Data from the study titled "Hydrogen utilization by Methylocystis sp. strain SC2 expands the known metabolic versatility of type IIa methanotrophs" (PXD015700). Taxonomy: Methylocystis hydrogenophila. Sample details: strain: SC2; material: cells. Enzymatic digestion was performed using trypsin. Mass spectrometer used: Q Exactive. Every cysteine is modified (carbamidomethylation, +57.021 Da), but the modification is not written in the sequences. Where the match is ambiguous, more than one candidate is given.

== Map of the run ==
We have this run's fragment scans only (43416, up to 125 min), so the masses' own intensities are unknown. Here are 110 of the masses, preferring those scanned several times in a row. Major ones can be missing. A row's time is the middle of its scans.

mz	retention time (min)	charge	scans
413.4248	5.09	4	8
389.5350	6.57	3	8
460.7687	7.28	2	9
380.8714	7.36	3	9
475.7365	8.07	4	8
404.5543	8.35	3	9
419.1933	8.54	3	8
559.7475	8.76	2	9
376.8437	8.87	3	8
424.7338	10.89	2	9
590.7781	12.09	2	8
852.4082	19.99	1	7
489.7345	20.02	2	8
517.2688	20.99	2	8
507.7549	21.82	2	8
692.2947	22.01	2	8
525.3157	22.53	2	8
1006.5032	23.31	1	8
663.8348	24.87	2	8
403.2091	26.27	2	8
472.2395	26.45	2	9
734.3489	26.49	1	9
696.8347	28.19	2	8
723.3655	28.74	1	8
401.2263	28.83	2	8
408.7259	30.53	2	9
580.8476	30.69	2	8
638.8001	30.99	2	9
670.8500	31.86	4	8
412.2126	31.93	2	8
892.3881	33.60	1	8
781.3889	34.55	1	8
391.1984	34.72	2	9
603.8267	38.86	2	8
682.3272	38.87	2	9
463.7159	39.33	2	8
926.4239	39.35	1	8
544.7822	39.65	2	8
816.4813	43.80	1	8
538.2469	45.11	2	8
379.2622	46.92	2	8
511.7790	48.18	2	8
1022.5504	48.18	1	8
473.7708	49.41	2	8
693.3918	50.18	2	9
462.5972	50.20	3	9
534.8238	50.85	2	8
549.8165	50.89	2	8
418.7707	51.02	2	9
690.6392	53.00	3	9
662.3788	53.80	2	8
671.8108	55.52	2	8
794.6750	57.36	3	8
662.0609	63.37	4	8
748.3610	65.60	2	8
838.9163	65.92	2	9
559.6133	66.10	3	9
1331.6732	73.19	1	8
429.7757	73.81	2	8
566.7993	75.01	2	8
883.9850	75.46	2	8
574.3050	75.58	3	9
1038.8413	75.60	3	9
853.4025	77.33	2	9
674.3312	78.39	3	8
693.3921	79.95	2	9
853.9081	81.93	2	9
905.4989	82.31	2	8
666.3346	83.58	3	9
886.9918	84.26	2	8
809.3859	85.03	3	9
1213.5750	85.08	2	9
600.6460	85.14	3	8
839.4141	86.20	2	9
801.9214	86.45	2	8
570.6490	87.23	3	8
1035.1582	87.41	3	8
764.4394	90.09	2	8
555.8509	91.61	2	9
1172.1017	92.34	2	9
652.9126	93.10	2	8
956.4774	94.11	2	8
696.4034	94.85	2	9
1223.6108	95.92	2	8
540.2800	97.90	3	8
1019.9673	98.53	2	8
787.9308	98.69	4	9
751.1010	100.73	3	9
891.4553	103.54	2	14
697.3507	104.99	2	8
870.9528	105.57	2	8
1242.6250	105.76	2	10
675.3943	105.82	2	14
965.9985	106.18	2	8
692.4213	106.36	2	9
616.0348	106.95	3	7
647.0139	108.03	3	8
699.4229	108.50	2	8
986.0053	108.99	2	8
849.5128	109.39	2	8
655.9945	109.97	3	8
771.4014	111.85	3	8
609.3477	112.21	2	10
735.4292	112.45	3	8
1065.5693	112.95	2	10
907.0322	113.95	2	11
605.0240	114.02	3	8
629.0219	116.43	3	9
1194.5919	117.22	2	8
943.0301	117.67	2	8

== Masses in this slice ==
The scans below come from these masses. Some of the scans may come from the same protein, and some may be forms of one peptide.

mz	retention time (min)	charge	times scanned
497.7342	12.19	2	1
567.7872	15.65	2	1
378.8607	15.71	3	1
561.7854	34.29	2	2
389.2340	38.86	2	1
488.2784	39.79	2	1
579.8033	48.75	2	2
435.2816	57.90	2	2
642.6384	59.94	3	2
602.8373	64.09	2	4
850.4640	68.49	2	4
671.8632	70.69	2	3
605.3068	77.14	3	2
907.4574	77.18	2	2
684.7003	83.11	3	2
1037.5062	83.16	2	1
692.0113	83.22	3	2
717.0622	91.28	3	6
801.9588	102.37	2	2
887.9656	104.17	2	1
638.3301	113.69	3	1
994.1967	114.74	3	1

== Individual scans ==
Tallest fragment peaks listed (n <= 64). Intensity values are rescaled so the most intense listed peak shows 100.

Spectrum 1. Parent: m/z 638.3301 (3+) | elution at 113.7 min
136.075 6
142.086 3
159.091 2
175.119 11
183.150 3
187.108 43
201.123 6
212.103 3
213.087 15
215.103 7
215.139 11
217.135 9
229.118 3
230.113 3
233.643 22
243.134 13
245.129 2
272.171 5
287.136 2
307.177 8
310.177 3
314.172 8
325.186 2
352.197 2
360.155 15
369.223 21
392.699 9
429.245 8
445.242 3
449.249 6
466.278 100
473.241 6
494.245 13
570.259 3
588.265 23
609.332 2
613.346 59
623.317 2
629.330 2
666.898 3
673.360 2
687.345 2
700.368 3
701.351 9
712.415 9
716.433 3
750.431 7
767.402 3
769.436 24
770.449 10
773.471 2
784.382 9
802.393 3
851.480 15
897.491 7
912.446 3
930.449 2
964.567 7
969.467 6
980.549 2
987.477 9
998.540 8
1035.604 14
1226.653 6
Sequence: DVPDFIDLTQGVFPPPR
Certainty: 0.99
Alternative assignments: -
Fragment matches:
- 466.278: y4+
- 613.346: y5+
- 187.108: a2+
- 769.436: y7+
- 588.265: PDFID internal
- 233.643: y4++
- 369.223: y3+
- 360.155: PDF internal
- 213.087: PD internal
- 175.119: y1+
- 215.139: LT internal
- 701.351: PDFIDL internal
- 217.135: FP-CO internal
- 712.415: y6+
- 307.177: y5++
- 998.540: y9+
- 897.491: y8+
- 215.103: b2+
- 449.249: y8++
- 1226.653: y11+
- 473.241: PDFI internal
- 201.123: ID-CO internal
- 272.171: y2+
- 230.113: TQ internal
- 212.103: TQ-H2O internal
- 229.118: ID internal
- 245.129: FP internal
- 352.197: y3-NH3+
- 287.136: TQG internal

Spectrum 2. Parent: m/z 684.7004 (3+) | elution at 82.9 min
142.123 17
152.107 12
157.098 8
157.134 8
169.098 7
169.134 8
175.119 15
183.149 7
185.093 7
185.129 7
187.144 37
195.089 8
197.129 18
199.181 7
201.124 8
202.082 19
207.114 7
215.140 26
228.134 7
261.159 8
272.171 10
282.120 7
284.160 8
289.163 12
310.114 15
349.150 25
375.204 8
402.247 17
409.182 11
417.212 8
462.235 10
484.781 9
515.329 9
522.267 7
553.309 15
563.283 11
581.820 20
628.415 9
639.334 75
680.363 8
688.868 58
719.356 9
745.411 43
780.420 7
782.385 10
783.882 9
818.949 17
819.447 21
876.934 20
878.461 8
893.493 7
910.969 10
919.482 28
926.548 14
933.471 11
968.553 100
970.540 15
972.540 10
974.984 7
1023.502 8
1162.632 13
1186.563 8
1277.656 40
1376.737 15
Sequence: LTSNFLVDGHPNELILGGR
Certainty: 0.99
Alternative assignments: -
Fragment matches:
- 968.553: y9+
- 639.334: y12++
- 688.868: y13++
- 745.411: y14++
- 1277.656: y12+
- 187.144: a2+
- 919.482: y17++
- 215.140: b2+
- 349.150: SNF internal
- 819.447: y15++ M+1
- 581.820: y11++
- 202.082: SN internal
- 197.129: b2-H2O+
- 402.247: y4+
- 818.949: y15++
- 175.119: y1+
- 1376.737: y13+
- 553.309: y10++
- 310.114: DGH internal
- 1162.632: y11+
- 289.163: y3+
- 563.283: b5+
- 409.182: VDGH internal
- 462.235: SNFL internal
- 515.329: y5+
- 628.415: y6+
- 484.781: y9++
- 261.159: FL internal
- 284.160: b3-H2O+
- 375.204: NFL internal
- 195.089: GH internal
- 228.134: LGG internal

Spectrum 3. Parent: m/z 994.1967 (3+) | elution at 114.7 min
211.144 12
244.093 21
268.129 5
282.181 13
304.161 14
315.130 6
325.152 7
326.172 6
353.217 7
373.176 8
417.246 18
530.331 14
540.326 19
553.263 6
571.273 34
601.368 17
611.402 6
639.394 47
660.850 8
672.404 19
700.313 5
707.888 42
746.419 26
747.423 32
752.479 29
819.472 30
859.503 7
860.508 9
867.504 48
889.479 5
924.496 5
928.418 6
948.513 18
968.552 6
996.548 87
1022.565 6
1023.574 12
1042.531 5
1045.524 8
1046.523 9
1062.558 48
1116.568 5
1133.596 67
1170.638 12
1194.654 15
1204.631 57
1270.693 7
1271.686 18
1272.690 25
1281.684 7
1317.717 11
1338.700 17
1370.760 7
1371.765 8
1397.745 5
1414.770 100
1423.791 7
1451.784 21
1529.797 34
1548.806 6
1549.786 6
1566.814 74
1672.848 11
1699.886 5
Sequence: RAQALVLDEPTSGLDPLAANEFAALIER
Certainty: 0.99
Alternative assignments: -
Fragment matches:
- 1414.770: y13+
- 996.548: b9+
- 1566.814: b15+
- 1133.596: y10+
- 1204.631: y11+
- 1062.558: y9+
- 867.504: b8+
- 639.394: b6+
- 707.888: y13++
- 571.273: PTSGLD internal
- 1529.797: y14+
- 819.472: y7+
- 752.479: b7+
- 1451.784: b14+
- 244.093: NE internal
- 672.404: y6+
- 540.326: b5+
- 417.246: y3+
- 948.513: y8+
- 601.368: y5+
- 1338.700: b13+
- 1194.654: b11+
- 304.161: y2+
- 530.331: y4+
- 282.181: PLA internal
- 211.144: PL internal
- 1317.717: y12+
- 1046.523: y9-NH3+ M+1
- 660.850: b13-H2O++
- 1045.524: y9-NH3+
- 353.217: PLAA internal
- 1423.791: a14+
- 1281.684: b12+
- 315.130: ANE internal
- 611.402: a6+
- 968.552: a9+
- 1549.786: b15-NH3+
- 326.172: LDP internal
- 1548.806: b15-H2O+
- 1397.745: y13-NH3+
- 924.496: b18++
- 1116.568: y10-NH3+

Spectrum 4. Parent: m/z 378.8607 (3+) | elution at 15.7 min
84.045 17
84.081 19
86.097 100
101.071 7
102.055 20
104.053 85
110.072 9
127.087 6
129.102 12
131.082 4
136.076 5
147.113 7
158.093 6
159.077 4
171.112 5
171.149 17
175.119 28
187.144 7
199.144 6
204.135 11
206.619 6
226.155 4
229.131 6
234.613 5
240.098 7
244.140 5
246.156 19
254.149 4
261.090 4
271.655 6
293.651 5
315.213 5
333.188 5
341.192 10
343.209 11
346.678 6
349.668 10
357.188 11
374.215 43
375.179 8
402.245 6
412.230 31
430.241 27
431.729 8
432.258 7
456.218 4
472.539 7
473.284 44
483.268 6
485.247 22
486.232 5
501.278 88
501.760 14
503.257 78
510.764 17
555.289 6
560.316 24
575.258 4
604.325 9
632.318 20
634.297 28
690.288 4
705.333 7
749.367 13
Sequence: RSVSAMEQAR
Certainty: 0.99
Alternative assignments: -
Fragment matches:
- 501.278: b5+
- 104.053: imm M
- 503.257: y4+
- 473.284: a5+
- 374.215: y3+
- 412.230: b4-H2O+
- 175.119: y1+
- 634.297: y5+
- 430.241: b4+
- 485.247: y4-H2O+
- 102.055: imm E
- 632.318: b6+
- 246.156: y2+
- 84.045: imm E-H2O
- 357.188: y3-NH3+
- 343.209: b3+
- 604.325: a6+
- 101.071: imm Q
- 705.333: y6+
- 158.093: y1-NH3+
- 483.268: b5-H2O+
- 229.131: y2-NH3+
- 206.619: b4-H2O++
- 402.245: a4+
- 315.213: a3+
- 486.232: y4-NH3+
- 244.140: b2+
- 159.077: SA internal
- 131.082: SA-CO internal
- 261.090: ME internal

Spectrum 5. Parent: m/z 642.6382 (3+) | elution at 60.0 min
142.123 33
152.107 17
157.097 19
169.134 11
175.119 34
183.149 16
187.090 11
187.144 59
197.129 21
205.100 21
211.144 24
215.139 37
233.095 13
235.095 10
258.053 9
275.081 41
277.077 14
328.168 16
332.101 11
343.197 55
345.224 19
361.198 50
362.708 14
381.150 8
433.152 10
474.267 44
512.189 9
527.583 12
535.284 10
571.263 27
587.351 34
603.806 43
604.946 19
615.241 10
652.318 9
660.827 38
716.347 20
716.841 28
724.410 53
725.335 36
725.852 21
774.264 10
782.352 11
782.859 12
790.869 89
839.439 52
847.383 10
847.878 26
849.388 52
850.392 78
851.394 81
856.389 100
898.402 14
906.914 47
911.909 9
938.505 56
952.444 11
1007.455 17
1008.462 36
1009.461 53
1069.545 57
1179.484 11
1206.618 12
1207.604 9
Sequence: none found

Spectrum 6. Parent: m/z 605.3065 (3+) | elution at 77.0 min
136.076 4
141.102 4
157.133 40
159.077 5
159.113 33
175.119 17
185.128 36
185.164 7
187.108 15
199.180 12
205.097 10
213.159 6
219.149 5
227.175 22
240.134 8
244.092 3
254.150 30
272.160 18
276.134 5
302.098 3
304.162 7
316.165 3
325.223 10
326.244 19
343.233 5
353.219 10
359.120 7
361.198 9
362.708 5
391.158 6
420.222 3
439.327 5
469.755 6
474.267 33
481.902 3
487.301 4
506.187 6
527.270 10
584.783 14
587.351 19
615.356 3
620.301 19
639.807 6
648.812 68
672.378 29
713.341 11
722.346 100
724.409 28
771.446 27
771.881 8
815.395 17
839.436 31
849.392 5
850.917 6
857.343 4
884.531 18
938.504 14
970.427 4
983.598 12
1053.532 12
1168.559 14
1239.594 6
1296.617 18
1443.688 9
Sequence: LASVFGADDVDHLGLER
Certainty: 0.99
Alternative assignments: -
Fragment matches:
- 722.346: y13++
- 648.812: y12++
- 157.133: a2+
- 185.128: b2+
- 159.113: SV-CO internal
- 474.267: y4+
- 839.436: y7+
- 254.150: b3-H2O+
- 724.409: y6+
- 587.351: y5+
- 620.301: y11++
- 1296.617: y12+
- 272.160: b3+
- 175.119: y1+
- 815.395: y15++
- 187.108: SV internal
- 584.783: y10++
- 1168.559: y10+
- 938.504: y8+
- 1053.532: y9+
- 713.341: y13-H2O++
- 527.270: y9++
- 353.219: b4-H2O+
- 205.097: FG internal
- 1443.688: y13+
- 771.881: y14++
- 359.120: GADD internal
- 304.162: y2+
- 391.158: FGAD internal
- 850.917: y16++
- 1239.594: y11+
- 639.807: y12-H2O++
- 469.755: y8++
- 362.708: y6++
- 159.077: AS internal
- 276.134: FGA internal
- 420.222: y7++
- 244.092: GAD internal
- 302.098: ADD internal
Further peaks fit a co-eluting peptide: LLVIVGQGALAR, 2+, precursor 605.39. Ions: b2+ 227.175, b3+ 326.244, b4+ 439.327, y5+ 487.301, y6+ 615.356, y7+ 672.378, y8+ 771.446, y9+ 884.531, y10+ 983.598

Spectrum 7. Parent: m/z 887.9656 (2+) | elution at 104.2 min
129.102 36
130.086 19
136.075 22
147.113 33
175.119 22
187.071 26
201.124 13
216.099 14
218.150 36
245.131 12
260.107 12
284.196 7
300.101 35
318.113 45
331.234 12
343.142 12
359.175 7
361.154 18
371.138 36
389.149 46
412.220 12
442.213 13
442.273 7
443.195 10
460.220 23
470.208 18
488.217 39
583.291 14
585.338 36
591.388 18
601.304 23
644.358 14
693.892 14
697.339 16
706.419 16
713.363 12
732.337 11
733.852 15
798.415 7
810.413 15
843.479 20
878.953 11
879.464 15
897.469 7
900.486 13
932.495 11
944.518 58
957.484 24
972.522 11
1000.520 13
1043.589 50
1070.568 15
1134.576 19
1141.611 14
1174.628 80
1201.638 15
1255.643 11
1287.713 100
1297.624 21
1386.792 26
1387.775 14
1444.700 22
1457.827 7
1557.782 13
Sequence: EGMAVLMVTHDLFLAK
Certainty: 0.99
Alternative assignments: -
Fragment matches:
- 1287.713: y11+
- 1174.628: y10+
- 944.518: y8+
- 1043.589: y9+
- 389.149: b4+
- 318.113: b3+
- 488.217: b5+
- 218.150: y2+
- 371.138: b4-H2O+
- 129.102: y1-H2O+
- 300.101: b3-H2O+
- 147.113: y1+
- 1386.792: y12+
- 187.071: b2+
- 460.220: a5+
- 601.304: b6+
- 1444.700: b13+
- 1297.624: b12+
- 843.479: y7+
- 130.086: y1-NH3+
- 591.388: y5+
- 361.154: a4+
- 470.208: b5-H2O+
- 706.419: y6+
- 644.358: y11++
- 583.291: b6-H2O+
- 693.892: y12++
- 1557.782: b14+
- 201.124: y2-NH3+
- 331.234: y3+
- 260.107: GMA internal
- 245.131: LM internal
- 878.953: prec-H2O++
- 732.337: b7+
- 359.175: GMAV internal
- 1457.827: y13+
- 284.196: AVL internal

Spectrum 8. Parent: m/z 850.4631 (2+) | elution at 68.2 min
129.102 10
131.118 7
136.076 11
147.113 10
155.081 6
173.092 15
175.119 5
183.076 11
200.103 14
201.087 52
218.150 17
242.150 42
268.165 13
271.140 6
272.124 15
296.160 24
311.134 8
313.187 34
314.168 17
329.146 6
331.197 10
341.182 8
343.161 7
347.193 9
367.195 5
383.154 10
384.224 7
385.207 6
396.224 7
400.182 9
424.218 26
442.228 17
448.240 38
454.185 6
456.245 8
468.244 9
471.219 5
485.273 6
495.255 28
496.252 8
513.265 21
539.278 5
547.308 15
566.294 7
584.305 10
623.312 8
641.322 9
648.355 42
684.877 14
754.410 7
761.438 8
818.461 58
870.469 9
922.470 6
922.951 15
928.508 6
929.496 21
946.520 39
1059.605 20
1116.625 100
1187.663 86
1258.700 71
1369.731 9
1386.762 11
Sequence: EALQAAGLQGITVTEAK
Certainty: 0.99
Alternative assignments: -
Fragment matches:
- 1116.625: y11+
- 1187.663: y12+
- 1258.700: y13+
- 818.461: y8+
- 201.087: b2+
- 648.355: y6+
- 242.150: LQ internal
- 946.520: y9+
- 448.240: y4+
- 313.187: ALQ internal
- 495.255: b5-H2O+
- 424.218: b4-H2O+
- 296.160: b3-H2O+
- 929.496: y9-NH3+
- 513.265: b5+
- 1059.605: y10+
- 314.168: b3+
- 218.150: y2+
- 442.228: b4+
- 173.092: a2+
- 547.308: y5+
- 200.103: QA internal
- 684.877: y14-H2O++
- 183.076: b2-H2O+
- 1386.762: y14+
- 147.113: y1+
- 584.305: b6+
- 129.102: y1-H2O+
- 1369.731: y14-NH3+
- 347.193: y3+
- 641.322: b7+
- 623.312: b7-H2O+
- 761.438: y7+
- 566.294: b6-H2O+
- 384.224: ALQA internal
- 754.410: b8+
- 485.273: a5+
- 271.140: QAA internal
- 922.470: b10-NH3+
- 928.508: y9-H2O+

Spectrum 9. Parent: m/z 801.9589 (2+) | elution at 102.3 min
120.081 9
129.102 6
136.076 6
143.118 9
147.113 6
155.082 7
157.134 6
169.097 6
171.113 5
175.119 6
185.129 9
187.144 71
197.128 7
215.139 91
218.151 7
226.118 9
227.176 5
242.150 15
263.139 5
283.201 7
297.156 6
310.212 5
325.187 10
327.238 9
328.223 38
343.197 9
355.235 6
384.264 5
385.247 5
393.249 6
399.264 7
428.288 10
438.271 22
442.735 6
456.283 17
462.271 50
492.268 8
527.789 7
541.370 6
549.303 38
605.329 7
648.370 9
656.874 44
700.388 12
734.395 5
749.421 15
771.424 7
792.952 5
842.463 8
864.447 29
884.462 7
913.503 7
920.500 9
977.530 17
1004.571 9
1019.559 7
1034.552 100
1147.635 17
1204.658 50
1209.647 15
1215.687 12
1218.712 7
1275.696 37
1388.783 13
Sequence: TLLAGIGIDTVSPFAK
Certainty: 0.99
Alternative assignments: -
Fragment matches:
- 1034.552: y10+
- 215.139: b2+
- 187.144: a2+
- 1204.658: y12+
- 462.271: y4+
- 549.303: y5+
- 328.223: b3+
- 1275.696: y13+
- 864.447: y8+
- 438.271: b5-H2O+
- 456.283: b5+
- 1147.635: y11+
- 977.530: y9+
- 749.421: y7+
- 242.150: LAG internal
- 1388.783: y14+
- 428.288: a5+
- 185.129: LA internal
- 120.081: imm F
- 648.370: y6+
- 143.118: GI-CO internal
- 218.151: y2+
- 197.128: b2-H2O+
- 399.264: b4+
- 157.134: LA-CO internal
- 355.235: LLAG internal
- 129.102: y1-H2O+
- 147.113: y1+
- 227.176: LL internal
- 310.212: b3-H2O+
- 792.952: prec-H2O++
- 171.113: GI internal

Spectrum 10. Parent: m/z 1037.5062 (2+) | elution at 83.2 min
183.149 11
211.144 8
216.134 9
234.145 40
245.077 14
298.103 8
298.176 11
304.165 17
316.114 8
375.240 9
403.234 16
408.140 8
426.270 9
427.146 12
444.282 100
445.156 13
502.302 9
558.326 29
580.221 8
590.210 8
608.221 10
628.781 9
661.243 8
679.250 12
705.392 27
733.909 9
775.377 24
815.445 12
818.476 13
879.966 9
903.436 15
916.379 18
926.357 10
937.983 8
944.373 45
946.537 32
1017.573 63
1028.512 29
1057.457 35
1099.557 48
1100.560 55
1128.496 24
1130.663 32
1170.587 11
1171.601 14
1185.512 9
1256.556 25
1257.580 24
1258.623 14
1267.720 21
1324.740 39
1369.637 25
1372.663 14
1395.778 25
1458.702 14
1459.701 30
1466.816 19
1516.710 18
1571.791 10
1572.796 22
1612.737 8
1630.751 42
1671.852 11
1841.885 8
Sequence: EADEYAAGHIAGALFNPLSK
Certainty: 0.90
Alternative assignments: -
Fragment matches:
- 444.282: y4+
- 1017.573: y10+
- 944.373: b9+
- 1630.751: b16+
- 234.145: y2+
- 1324.740: y13+
- 1057.457: b10+
- 1130.663: y11+
- 946.537: y9+
- 558.326: y5+
- 1028.512: prec-H2O++
- 705.392: y6+
- 1395.778: y14+
- 1256.556: b13+
- 1369.637: b14+
- 1128.496: b11+
- 1267.720: y12+
- 1466.816: y15+
- 916.379: a9+
- 1516.710: b15+
- 245.077: DE internal
- 818.476: y7+
- 445.156: b4+
- 815.445: y16++
- 679.250: b6+
- 427.146: b4-H2O+
- 183.149: PL-CO internal
- 298.176: PLS internal
- 608.221: b5+
- 926.357: b9-H2O+
- 879.966: y17++
- 1185.512: b12+
- 426.270: y4-H2O+
- 216.134: y2-H2O+
- 628.781: b13++
- 733.909: y15++
- 661.243: b6-H2O+
- 408.140: DEY internal
- 1612.737: b16-H2O+
- 316.114: b3+
- 298.103: b3-H2O+
- 580.221: a5+
- 211.144: PL internal
- 590.210: b5-H2O+

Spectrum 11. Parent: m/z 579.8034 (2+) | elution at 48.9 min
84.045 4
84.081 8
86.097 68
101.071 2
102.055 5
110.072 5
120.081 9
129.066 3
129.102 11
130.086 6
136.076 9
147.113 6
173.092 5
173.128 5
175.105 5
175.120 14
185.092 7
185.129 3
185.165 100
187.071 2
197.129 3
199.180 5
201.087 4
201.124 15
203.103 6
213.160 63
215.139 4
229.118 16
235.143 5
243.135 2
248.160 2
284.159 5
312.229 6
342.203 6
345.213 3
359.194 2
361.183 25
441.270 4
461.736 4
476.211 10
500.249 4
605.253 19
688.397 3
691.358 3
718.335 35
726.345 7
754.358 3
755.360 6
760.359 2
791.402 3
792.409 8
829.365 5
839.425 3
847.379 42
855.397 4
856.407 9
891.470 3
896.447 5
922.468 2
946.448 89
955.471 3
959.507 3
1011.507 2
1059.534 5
Sequence: no peptide assigned

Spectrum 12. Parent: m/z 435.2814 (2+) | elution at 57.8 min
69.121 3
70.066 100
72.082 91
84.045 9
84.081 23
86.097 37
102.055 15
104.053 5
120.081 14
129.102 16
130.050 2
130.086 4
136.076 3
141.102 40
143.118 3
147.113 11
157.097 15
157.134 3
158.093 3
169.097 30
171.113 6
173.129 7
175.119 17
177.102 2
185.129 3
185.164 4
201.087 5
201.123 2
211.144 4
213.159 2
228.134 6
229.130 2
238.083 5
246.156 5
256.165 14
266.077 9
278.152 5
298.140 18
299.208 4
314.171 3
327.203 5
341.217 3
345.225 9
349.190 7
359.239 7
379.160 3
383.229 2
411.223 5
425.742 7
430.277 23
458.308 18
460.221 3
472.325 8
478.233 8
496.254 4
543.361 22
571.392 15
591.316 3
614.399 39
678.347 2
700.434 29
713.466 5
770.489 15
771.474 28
Sequence: VGVAIALAR
Certainty: 0.99
Alternative assignments: -
Fragment matches:
- 72.082: imm V
- 614.399: y6+
- 86.097: imm L/I
- 430.277: y4+
- 543.361: y5+
- 175.119: y1+
- 129.102: a2+
- 157.097: b2+
- 770.489: y8+
- 256.165: b3+
- 359.239: y3+
- 228.134: GVA internal
- 327.203: b4+
- 246.156: y2+
- 713.466: y7+
- 299.208: a4+
- 341.217: GVAI internal
- 158.093: y1-NH3+
- 229.130: y2-NH3+
Further peaks fit a co-eluting peptide: KYGFESLEAMK, 3+, precursor 434.88. Ions: y1+ 147.113, y2+ 278.152, y3+ 349.190, y4+ 478.233, b4+ 496.254, y5+ 591.316, y6+ 678.347

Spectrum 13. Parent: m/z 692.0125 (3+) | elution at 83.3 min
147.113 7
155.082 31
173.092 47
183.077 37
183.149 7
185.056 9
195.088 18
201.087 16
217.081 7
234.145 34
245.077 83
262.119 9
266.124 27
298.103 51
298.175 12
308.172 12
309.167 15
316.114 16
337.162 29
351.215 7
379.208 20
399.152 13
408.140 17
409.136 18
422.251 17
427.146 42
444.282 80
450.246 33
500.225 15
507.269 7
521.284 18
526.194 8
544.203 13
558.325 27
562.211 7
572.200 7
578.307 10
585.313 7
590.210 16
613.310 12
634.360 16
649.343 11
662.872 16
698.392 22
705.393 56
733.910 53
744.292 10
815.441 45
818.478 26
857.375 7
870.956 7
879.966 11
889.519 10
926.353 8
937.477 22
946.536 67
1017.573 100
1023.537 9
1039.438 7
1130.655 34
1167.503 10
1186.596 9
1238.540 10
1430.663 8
Same neutral mass as scan 10, in a different charge state and at about the same time. The peaks in common include scan 10's y6+, y7+, y9+, y10+, y11+, y15++, y16++ and y17++.
Sequence: EADEYAAGHIAGALFNPLSK
Certainty: 0.99
Alternative assignments: -
Fragment matches:
- 1017.573: y10+
- 245.077: DE internal
- 444.282: y4+
- 946.536: y9+
- 705.393: y6+
- 733.910: y15++
- 298.103: b3-H2O+
- 173.092: a2+
- 815.441: y16++
- 427.146: b4-H2O+
- 183.077: b2-H2O+
- 1130.655: y11+
- 234.145: y2+
- 337.162: AAGH internal
- 558.325: y5+
- 266.124: AGH internal
- 818.478: y7+
- 937.477: y18++
- 698.392: y14++
- 379.208: AGHI internal
- 195.088: GH internal
- 408.140: DEY internal
- 662.872: y13++
- 634.360: y12++
- 201.087: b2+
- 590.210: b5-H2O+
- 316.114: b3+
- 308.172: GHI internal
- 298.175: PLS internal
- 879.966: y17++
- 1238.540: b13-H2O+
- 1167.503: b12-H2O+
- 889.519: y8+
- 262.119: FN internal
- 217.081: DE-CO internal
- 870.956: y17-H2O++
- 147.113: y1+

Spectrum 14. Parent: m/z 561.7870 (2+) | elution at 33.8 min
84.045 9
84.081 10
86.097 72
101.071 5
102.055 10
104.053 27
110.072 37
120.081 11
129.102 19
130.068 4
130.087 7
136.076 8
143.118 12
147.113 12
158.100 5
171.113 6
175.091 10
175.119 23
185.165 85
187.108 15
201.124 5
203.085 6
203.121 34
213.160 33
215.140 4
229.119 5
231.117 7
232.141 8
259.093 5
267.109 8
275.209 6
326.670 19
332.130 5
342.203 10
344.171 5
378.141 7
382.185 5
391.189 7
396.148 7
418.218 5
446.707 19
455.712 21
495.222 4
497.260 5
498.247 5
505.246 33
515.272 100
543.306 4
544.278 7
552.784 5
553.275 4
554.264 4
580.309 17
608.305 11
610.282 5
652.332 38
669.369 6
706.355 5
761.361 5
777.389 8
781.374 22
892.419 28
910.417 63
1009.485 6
Sequence: LVEEHPWGR
Certainty: 0.99
Alternative assignments: -
Fragment matches:
- 515.272: y4+
- 185.165: a2+
- 86.097: imm L/I
- 910.417: y7+
- 652.332: y5+
- 110.072: imm H
- 213.160: b2+
- 505.246: y8++
- 175.119: y1+
- 781.374: y6+
- 455.712: y7++
- 446.707: y7-H2O++
- 326.670: y5++
- 580.309: a5+
- 608.305: b5+
- 342.203: b3+
- 102.055: imm E
- 84.045: imm E-H2O
- 232.141: y2+
- 267.109: EH internal
- 391.189: y6++
- 1009.485: y8+
- 418.218: y3+
- 497.260: y4-H2O+
- 382.185: y6-H2O++
- 201.124: VE-CO internal
- 498.247: y4-NH3+
- 259.093: EE internal
- 229.119: VE internal
- 552.784: prec-H2O++
- 495.222: VEEH internal
- 553.275: prec-NH3++

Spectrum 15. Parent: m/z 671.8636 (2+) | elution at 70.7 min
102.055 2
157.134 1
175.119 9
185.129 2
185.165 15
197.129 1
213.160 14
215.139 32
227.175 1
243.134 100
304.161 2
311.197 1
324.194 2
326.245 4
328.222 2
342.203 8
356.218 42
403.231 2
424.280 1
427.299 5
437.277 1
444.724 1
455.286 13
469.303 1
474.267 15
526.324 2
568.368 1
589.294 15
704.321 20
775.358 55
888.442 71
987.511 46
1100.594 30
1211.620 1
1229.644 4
Sequence: IEIVLADDAVER
Certainty: 0.99
Alternative assignments: -
Fragment matches:
- 243.134: b2+
- 888.442: y8+
- 775.358: y7+
- 987.511: y9+
- 356.218: b3+
- 215.139: a2+
- 1100.594: y10+
- 704.321: y6+
- 185.165: IV-CO internal
- 474.267: y4+
- 589.294: y5+
- 213.160: IV internal
- 455.286: b4+
- 175.119: y1+
- 342.203: EIV internal
- 326.245: IVL internal
- 1229.644: y11+
- 403.231: y3+
- 304.161: y2+
- 328.222: a3+
- 324.194: EIV-H2O internal
- 102.055: imm E
- 185.129: LA internal
- 568.368: b5+
- 1211.620: y11-H2O+
- 157.134: LA-CO internal
- 437.277: b4-H2O+
- 444.724: y8++

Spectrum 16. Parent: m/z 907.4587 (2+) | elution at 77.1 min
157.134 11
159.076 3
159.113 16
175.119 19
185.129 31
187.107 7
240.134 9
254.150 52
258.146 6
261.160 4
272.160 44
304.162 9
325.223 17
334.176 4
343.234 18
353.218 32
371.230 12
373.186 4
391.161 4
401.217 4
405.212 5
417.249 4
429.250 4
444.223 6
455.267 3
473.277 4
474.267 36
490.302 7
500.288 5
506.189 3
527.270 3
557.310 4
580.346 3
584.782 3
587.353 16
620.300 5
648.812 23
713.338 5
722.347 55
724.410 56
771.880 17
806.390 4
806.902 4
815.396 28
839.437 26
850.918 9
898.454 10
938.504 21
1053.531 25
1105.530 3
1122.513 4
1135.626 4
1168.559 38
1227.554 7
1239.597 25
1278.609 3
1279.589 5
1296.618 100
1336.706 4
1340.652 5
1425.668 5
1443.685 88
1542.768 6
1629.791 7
Same neutral mass as scan 6, at another charge and at about the same time. The peaks in common include scan 6's y11++, y12+, y12++, y13+, y13++, y14++, y15++ and y16++.
Sequence: LASVFGADDVDHLGLER
Certainty: 0.99
Alternative assignments: -
Fragment matches:
- 1296.618: y12+
- 1443.685: y13+
- 724.410: y6+
- 722.347: y13++
- 254.150: b3-H2O+
- 272.160: b3+
- 1168.559: y10+
- 474.267: y4+
- 353.218: b4-H2O+
- 185.129: b2+
- 815.396: y15++
- 839.437: y7+
- 1053.531: y9+
- 1239.597: y11+
- 648.812: y12++
- 938.504: y8+
- 175.119: y1+
- 343.234: a4+
- 771.880: y14++
- 159.113: SV-CO internal
- 587.353: y5+
- 371.230: b4+
- 157.134: a2+
- 898.454: prec-H2O++
- 304.162: y2+
- 240.134: ASV-H2O internal
- 850.918: y16++
- 187.107: SV internal
- 1629.791: y15+
- 1227.554: b12+
- 258.146: ASV internal
- 1542.768: y14+
- 1279.589: y12-NH3+
- 405.212: ASVF internal
- 620.300: y11++
- 500.288: b5-H2O+
- 713.338: y13-H2O++
- 1340.652: b13+
- 1425.668: y13-H2O+
- 557.310: b6-H2O+
- 334.176: SVF internal
- 417.249: y3+
- 806.390: y15-H2O++
- 391.161: FGAD internal
- 584.782: y10++
- 1278.609: y12-H2O+
- 159.076: AS internal
- 527.270: y9++

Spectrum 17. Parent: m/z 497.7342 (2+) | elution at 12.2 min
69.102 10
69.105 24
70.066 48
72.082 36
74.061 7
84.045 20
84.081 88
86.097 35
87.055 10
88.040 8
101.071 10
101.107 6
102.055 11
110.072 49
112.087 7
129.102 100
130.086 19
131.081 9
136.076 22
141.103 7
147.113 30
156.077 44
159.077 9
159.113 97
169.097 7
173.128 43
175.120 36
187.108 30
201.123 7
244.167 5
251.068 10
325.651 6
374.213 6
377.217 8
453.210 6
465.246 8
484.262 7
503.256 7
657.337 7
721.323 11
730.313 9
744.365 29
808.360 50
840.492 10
Relative to scan 4, the neutral mass is about 140.11 Da lighter. Shared peaks include that scan's y1+, y3+ and y4+.
Sequence: SVSAM[Oxidation]EQAR
Certainty: 0.99
Alternative assignments: -
Fragment matches:
- 159.113: a2+
- 808.360: y7+
- 72.082: imm V
- 175.120: y1+
- 187.108: b2+
- 744.365: y7-CH4SO+
- 84.045: imm E-H2O
- 721.323: y6+
- 102.055: imm E
- 101.071: imm Q
- 112.087: imm R-NH3
- 503.256: y4+
- 169.097: b2-H2O+
- 374.213: y3+
- 325.651: y5++

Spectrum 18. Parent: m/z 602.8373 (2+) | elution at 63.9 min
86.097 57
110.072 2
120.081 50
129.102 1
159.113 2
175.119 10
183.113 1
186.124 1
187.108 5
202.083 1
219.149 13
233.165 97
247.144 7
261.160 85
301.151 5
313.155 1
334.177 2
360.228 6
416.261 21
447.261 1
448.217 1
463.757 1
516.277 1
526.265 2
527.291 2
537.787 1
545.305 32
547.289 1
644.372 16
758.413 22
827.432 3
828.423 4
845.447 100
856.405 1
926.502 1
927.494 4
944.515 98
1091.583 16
Sequence: IFVSNVEGAIR
Certainty: 0.99
Alternative assignments: -
Fragment matches:
- 845.447: y8+
- 944.515: y9+
- 233.165: a2+
- 261.160: b2+
- 86.097: imm L/I
- 120.081: imm F
- 545.305: y5+
- 758.413: y7+
- 416.261: y4+
- 1091.583: y10+
- 644.372: y6+
- 219.149: FV-CO internal
- 175.119: y1+
- 247.144: FV internal
- 360.228: b3+
- 301.151: VSN internal
- 187.108: VS internal
- 828.423: b8-H2O+
- 927.494: y9-NH3+
- 827.432: y8-H2O+
- 527.291: y5-H2O+
- 334.177: FVS internal
- 159.113: VS-CO internal
- 537.787: y10-NH3++
- 926.502: y9-H2O+
- 447.261: b4+
- 448.217: FVSN internal
- 463.757: y9-H2O++
- 202.083: SN internal

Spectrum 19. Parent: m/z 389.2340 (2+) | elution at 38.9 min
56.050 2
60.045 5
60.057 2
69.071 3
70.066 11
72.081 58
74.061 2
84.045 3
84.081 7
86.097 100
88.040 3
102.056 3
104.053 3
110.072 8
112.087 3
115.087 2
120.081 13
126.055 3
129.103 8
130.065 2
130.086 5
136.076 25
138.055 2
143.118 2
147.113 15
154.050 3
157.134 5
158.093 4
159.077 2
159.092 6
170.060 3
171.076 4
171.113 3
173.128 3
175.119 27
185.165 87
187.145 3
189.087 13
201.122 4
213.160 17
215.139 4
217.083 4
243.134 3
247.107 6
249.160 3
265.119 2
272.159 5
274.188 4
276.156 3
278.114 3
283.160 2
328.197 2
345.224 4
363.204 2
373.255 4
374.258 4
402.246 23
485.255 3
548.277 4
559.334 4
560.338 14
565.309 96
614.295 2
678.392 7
Sequence: VIYGGLR
Certainty: 0.98
Alternative assignments: -
Fragment matches:
- 86.097: imm L/I
- 565.309: y5+
- 185.165: a2+
- 72.081: imm V
- 175.119: y1+
- 136.076: imm Y
- 402.246: y4+
- 213.160: b2+
- 678.392: y6+
- 345.224: y3+
- 548.277: y5-NH3+
- 158.093: y1-NH3+
- 171.113: GL internal
- 278.114: YGG internal
- 112.087: imm R-NH3
- 283.160: y5++
- 143.118: GL-CO internal
- 328.197: y3-NH3+

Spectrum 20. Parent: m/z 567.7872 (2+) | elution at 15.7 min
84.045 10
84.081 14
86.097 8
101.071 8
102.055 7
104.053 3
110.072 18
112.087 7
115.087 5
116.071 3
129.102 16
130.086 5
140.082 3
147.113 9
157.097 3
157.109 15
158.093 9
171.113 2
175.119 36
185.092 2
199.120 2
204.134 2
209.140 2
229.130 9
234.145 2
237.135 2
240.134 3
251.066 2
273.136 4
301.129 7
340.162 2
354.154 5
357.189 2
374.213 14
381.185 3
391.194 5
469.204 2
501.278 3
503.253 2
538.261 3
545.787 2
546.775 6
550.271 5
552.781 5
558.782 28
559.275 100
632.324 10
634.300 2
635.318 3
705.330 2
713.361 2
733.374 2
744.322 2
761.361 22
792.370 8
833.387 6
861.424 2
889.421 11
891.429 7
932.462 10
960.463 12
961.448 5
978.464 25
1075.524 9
Same neutral mass as scan 4, in a different charge state and at about the same time. Recurring here: that scan's b5+, b6+, y1+, y3+, y4+, y5+ and y6+.
Sequence: RSVSAMEQAR
Certainty: 0.99
Alternative assignments: -
Fragment matches:
- 559.275: prec-NH3++
- 175.119: y1+
- 558.782: prec-H2O++
- 978.464: y9+
- 761.361: b7+
- 157.109: y1-H2O+
- 374.213: y3+
- 960.463: b9+
- 889.421: b8+
- 932.462: a9+
- 84.045: imm E-H2O
- 632.324: b6+
- 158.093: y1-NH3+
- 229.130: y2-NH3+
- 101.071: imm Q
- 792.370: y7+
- 102.055: imm E
- 891.429: y8+
- 112.087: imm R-NH3
- 961.448: y9-NH3+
- 104.053: imm M
- 501.278: b5+
- 381.185: b7++
- 861.424: a8+
- 634.300: y5+
- 357.189: y3-NH3+
- 705.330: y6+
- 503.253: y4+
- 744.322: b7-NH3+

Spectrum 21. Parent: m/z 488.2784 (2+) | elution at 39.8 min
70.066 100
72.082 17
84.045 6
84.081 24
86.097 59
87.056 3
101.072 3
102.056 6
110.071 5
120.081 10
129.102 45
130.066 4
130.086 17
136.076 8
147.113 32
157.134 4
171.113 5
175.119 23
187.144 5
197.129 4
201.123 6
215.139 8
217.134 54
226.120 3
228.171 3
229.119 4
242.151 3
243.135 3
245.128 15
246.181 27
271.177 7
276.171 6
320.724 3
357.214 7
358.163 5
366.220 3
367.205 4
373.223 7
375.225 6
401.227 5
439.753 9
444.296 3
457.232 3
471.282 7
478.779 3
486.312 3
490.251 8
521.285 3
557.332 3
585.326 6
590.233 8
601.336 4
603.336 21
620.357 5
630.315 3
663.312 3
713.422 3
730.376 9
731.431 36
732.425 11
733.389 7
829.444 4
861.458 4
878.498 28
Sequence: PFKLDEVK
Certainty: 0.99
Alternative assignments: -
Fragment matches:
- 70.066: imm P
- 86.097: imm L/I
- 217.134: a2+
- 129.102: y1-H2O+
- 731.431: y6+
- 147.113: y1+
- 878.498: y7+
- 246.181: y2+
- 84.081: imm K-NH3
- 603.336: y5+
- 130.086: y1-NH3+
- 72.082: imm V
- 245.128: b2+
- 120.081: imm F
- 730.376: b6+
- 439.753: y7++
- 490.251: y4+
- 373.223: b3+
- 357.214: y3-H2O+
- 585.326: y5-H2O+
- 84.045: imm E-H2O
- 375.225: y3+
- 102.056: imm E
- 201.123: LD-CO internal
- 276.171: FK internal
- 358.163: LDE internal
- 829.444: b7+
- 601.336: b5+
- 229.119: LD internal
- 366.220: y6++
- 457.232: LDEV internal
- 486.312: b4+
- 228.171: y2-H2O+
- 713.422: y6-H2O+

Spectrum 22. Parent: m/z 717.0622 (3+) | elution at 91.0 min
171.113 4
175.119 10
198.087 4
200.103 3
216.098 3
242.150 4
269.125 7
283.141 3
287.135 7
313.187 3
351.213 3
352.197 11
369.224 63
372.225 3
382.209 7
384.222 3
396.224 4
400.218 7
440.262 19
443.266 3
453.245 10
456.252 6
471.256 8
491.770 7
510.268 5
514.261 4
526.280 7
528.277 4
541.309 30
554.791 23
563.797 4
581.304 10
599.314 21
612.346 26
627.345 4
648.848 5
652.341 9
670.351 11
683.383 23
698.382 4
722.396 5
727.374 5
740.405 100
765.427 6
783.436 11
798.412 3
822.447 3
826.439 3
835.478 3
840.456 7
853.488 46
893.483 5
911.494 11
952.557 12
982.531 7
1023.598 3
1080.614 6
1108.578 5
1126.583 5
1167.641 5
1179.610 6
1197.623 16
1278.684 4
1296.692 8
Sequence: no reliable match

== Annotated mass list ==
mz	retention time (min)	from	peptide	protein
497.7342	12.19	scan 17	SVSAM[Oxidation]EQAR	Rhodanese-like domain-containing protein (A0A3G8M092)
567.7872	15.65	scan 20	RSVSAMEQAR	Rhodanese-like domain-containing protein (A0A3G8M092)
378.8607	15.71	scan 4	RSVSAMEQAR	Rhodanese-like domain-containing protein (A0A3G8M092)
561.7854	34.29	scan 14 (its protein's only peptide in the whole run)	LVEEHPWGR	AI-2E family transporter (A0ABX6EGP5) (rests on one peptide)
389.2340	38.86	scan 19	VIYGGLR	TonB-dependent receptor (A0ABX6EID4)
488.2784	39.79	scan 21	PFKLDEVK	Nitrogen regulatory protein P-II (A0A3G8M591)
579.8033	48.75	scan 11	unassigned	-
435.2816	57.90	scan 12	VGVAIALAR	ABC transporter ATP-binding protein (A0ABX6EHF4)
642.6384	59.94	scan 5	unassigned	-
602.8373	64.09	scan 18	IFVSNVEGAIR	Nitrogen regulatory protein P-II (A0A3G8M591)
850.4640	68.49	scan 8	EALQAAGLQGITVTEAK	Nitrogen regulatory protein P-II (A0A3G8M591)
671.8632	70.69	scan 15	IEIVLADDAVER	Nitrogen regulatory protein P-II (A0A3G8M591)
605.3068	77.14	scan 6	LASVFGADDVDHLGLER	a variant or close relative of ABC transporter ATP-binding protein (A0ABX6EHF4)
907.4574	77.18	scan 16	LASVFGADDVDHLGLER	a variant or close relative of ABC transporter ATP-binding protein (A0ABX6EHF4)
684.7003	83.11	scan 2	LTSNFLVDGHPNELILGGR	TonB-dependent receptor (A0ABX6EID4)
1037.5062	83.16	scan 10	EADEYAAGHIAGALFNPLSK	Rhodanese-like domain-containing protein (A0A3G8M092)
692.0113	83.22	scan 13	EADEYAAGHIAGALFNPLSK	Rhodanese-like domain-containing protein (A0A3G8M092)
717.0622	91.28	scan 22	unassigned	-
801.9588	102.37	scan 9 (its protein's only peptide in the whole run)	TLLAGIGIDTVSPFAK	Ammonium transporter (A0ABX6EDU4) (rests on one peptide)
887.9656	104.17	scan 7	EGMAVLMVTHDLFLAK	ABC transporter ATP-binding protein (A0ABX6EHF4)
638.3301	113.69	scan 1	DVPDFIDLTQGVFPPPR	TonB-dependent receptor (A0ABX6EID4)
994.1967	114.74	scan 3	RAQALVLDEPTSGLDPLAANEFAALIER	ABC transporter ATP-binding protein (A0ABX6EHF4)

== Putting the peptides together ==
- Scans 1, 2 and 19: 3 peptides of TonB-dependent receptor (F7D13_11190, A0ABX6EID4, Methylocystis rosea). These scans cover residues 374-392, 547-563 and 776-782 of its 785 residues.
- Scans 3, 6, 7, 12 and 16: 4 peptides of ABC transporter ATP-binding protein (F7D13_08475, A0ABX6EHF4, Methylocystis rosea) or of its close relatives.
- Scans 4, 10, 13, 17 and 20: 3 peptides of Rhodanese-like domain-containing protein (EHO51_00325, A0A3G8M092, Methylocystis rosea). These scans cover residues 31-50 and 74-83 of its 112 residues.
- Scans 8, 15, 18 and 21: 4 peptides of Nitrogen regulatory protein P-II (EHO51_09285, A0A3G8M591, Methylocystis rosea). These scans cover residues 10-34, 61-72 and 91-101 of its 112 residues.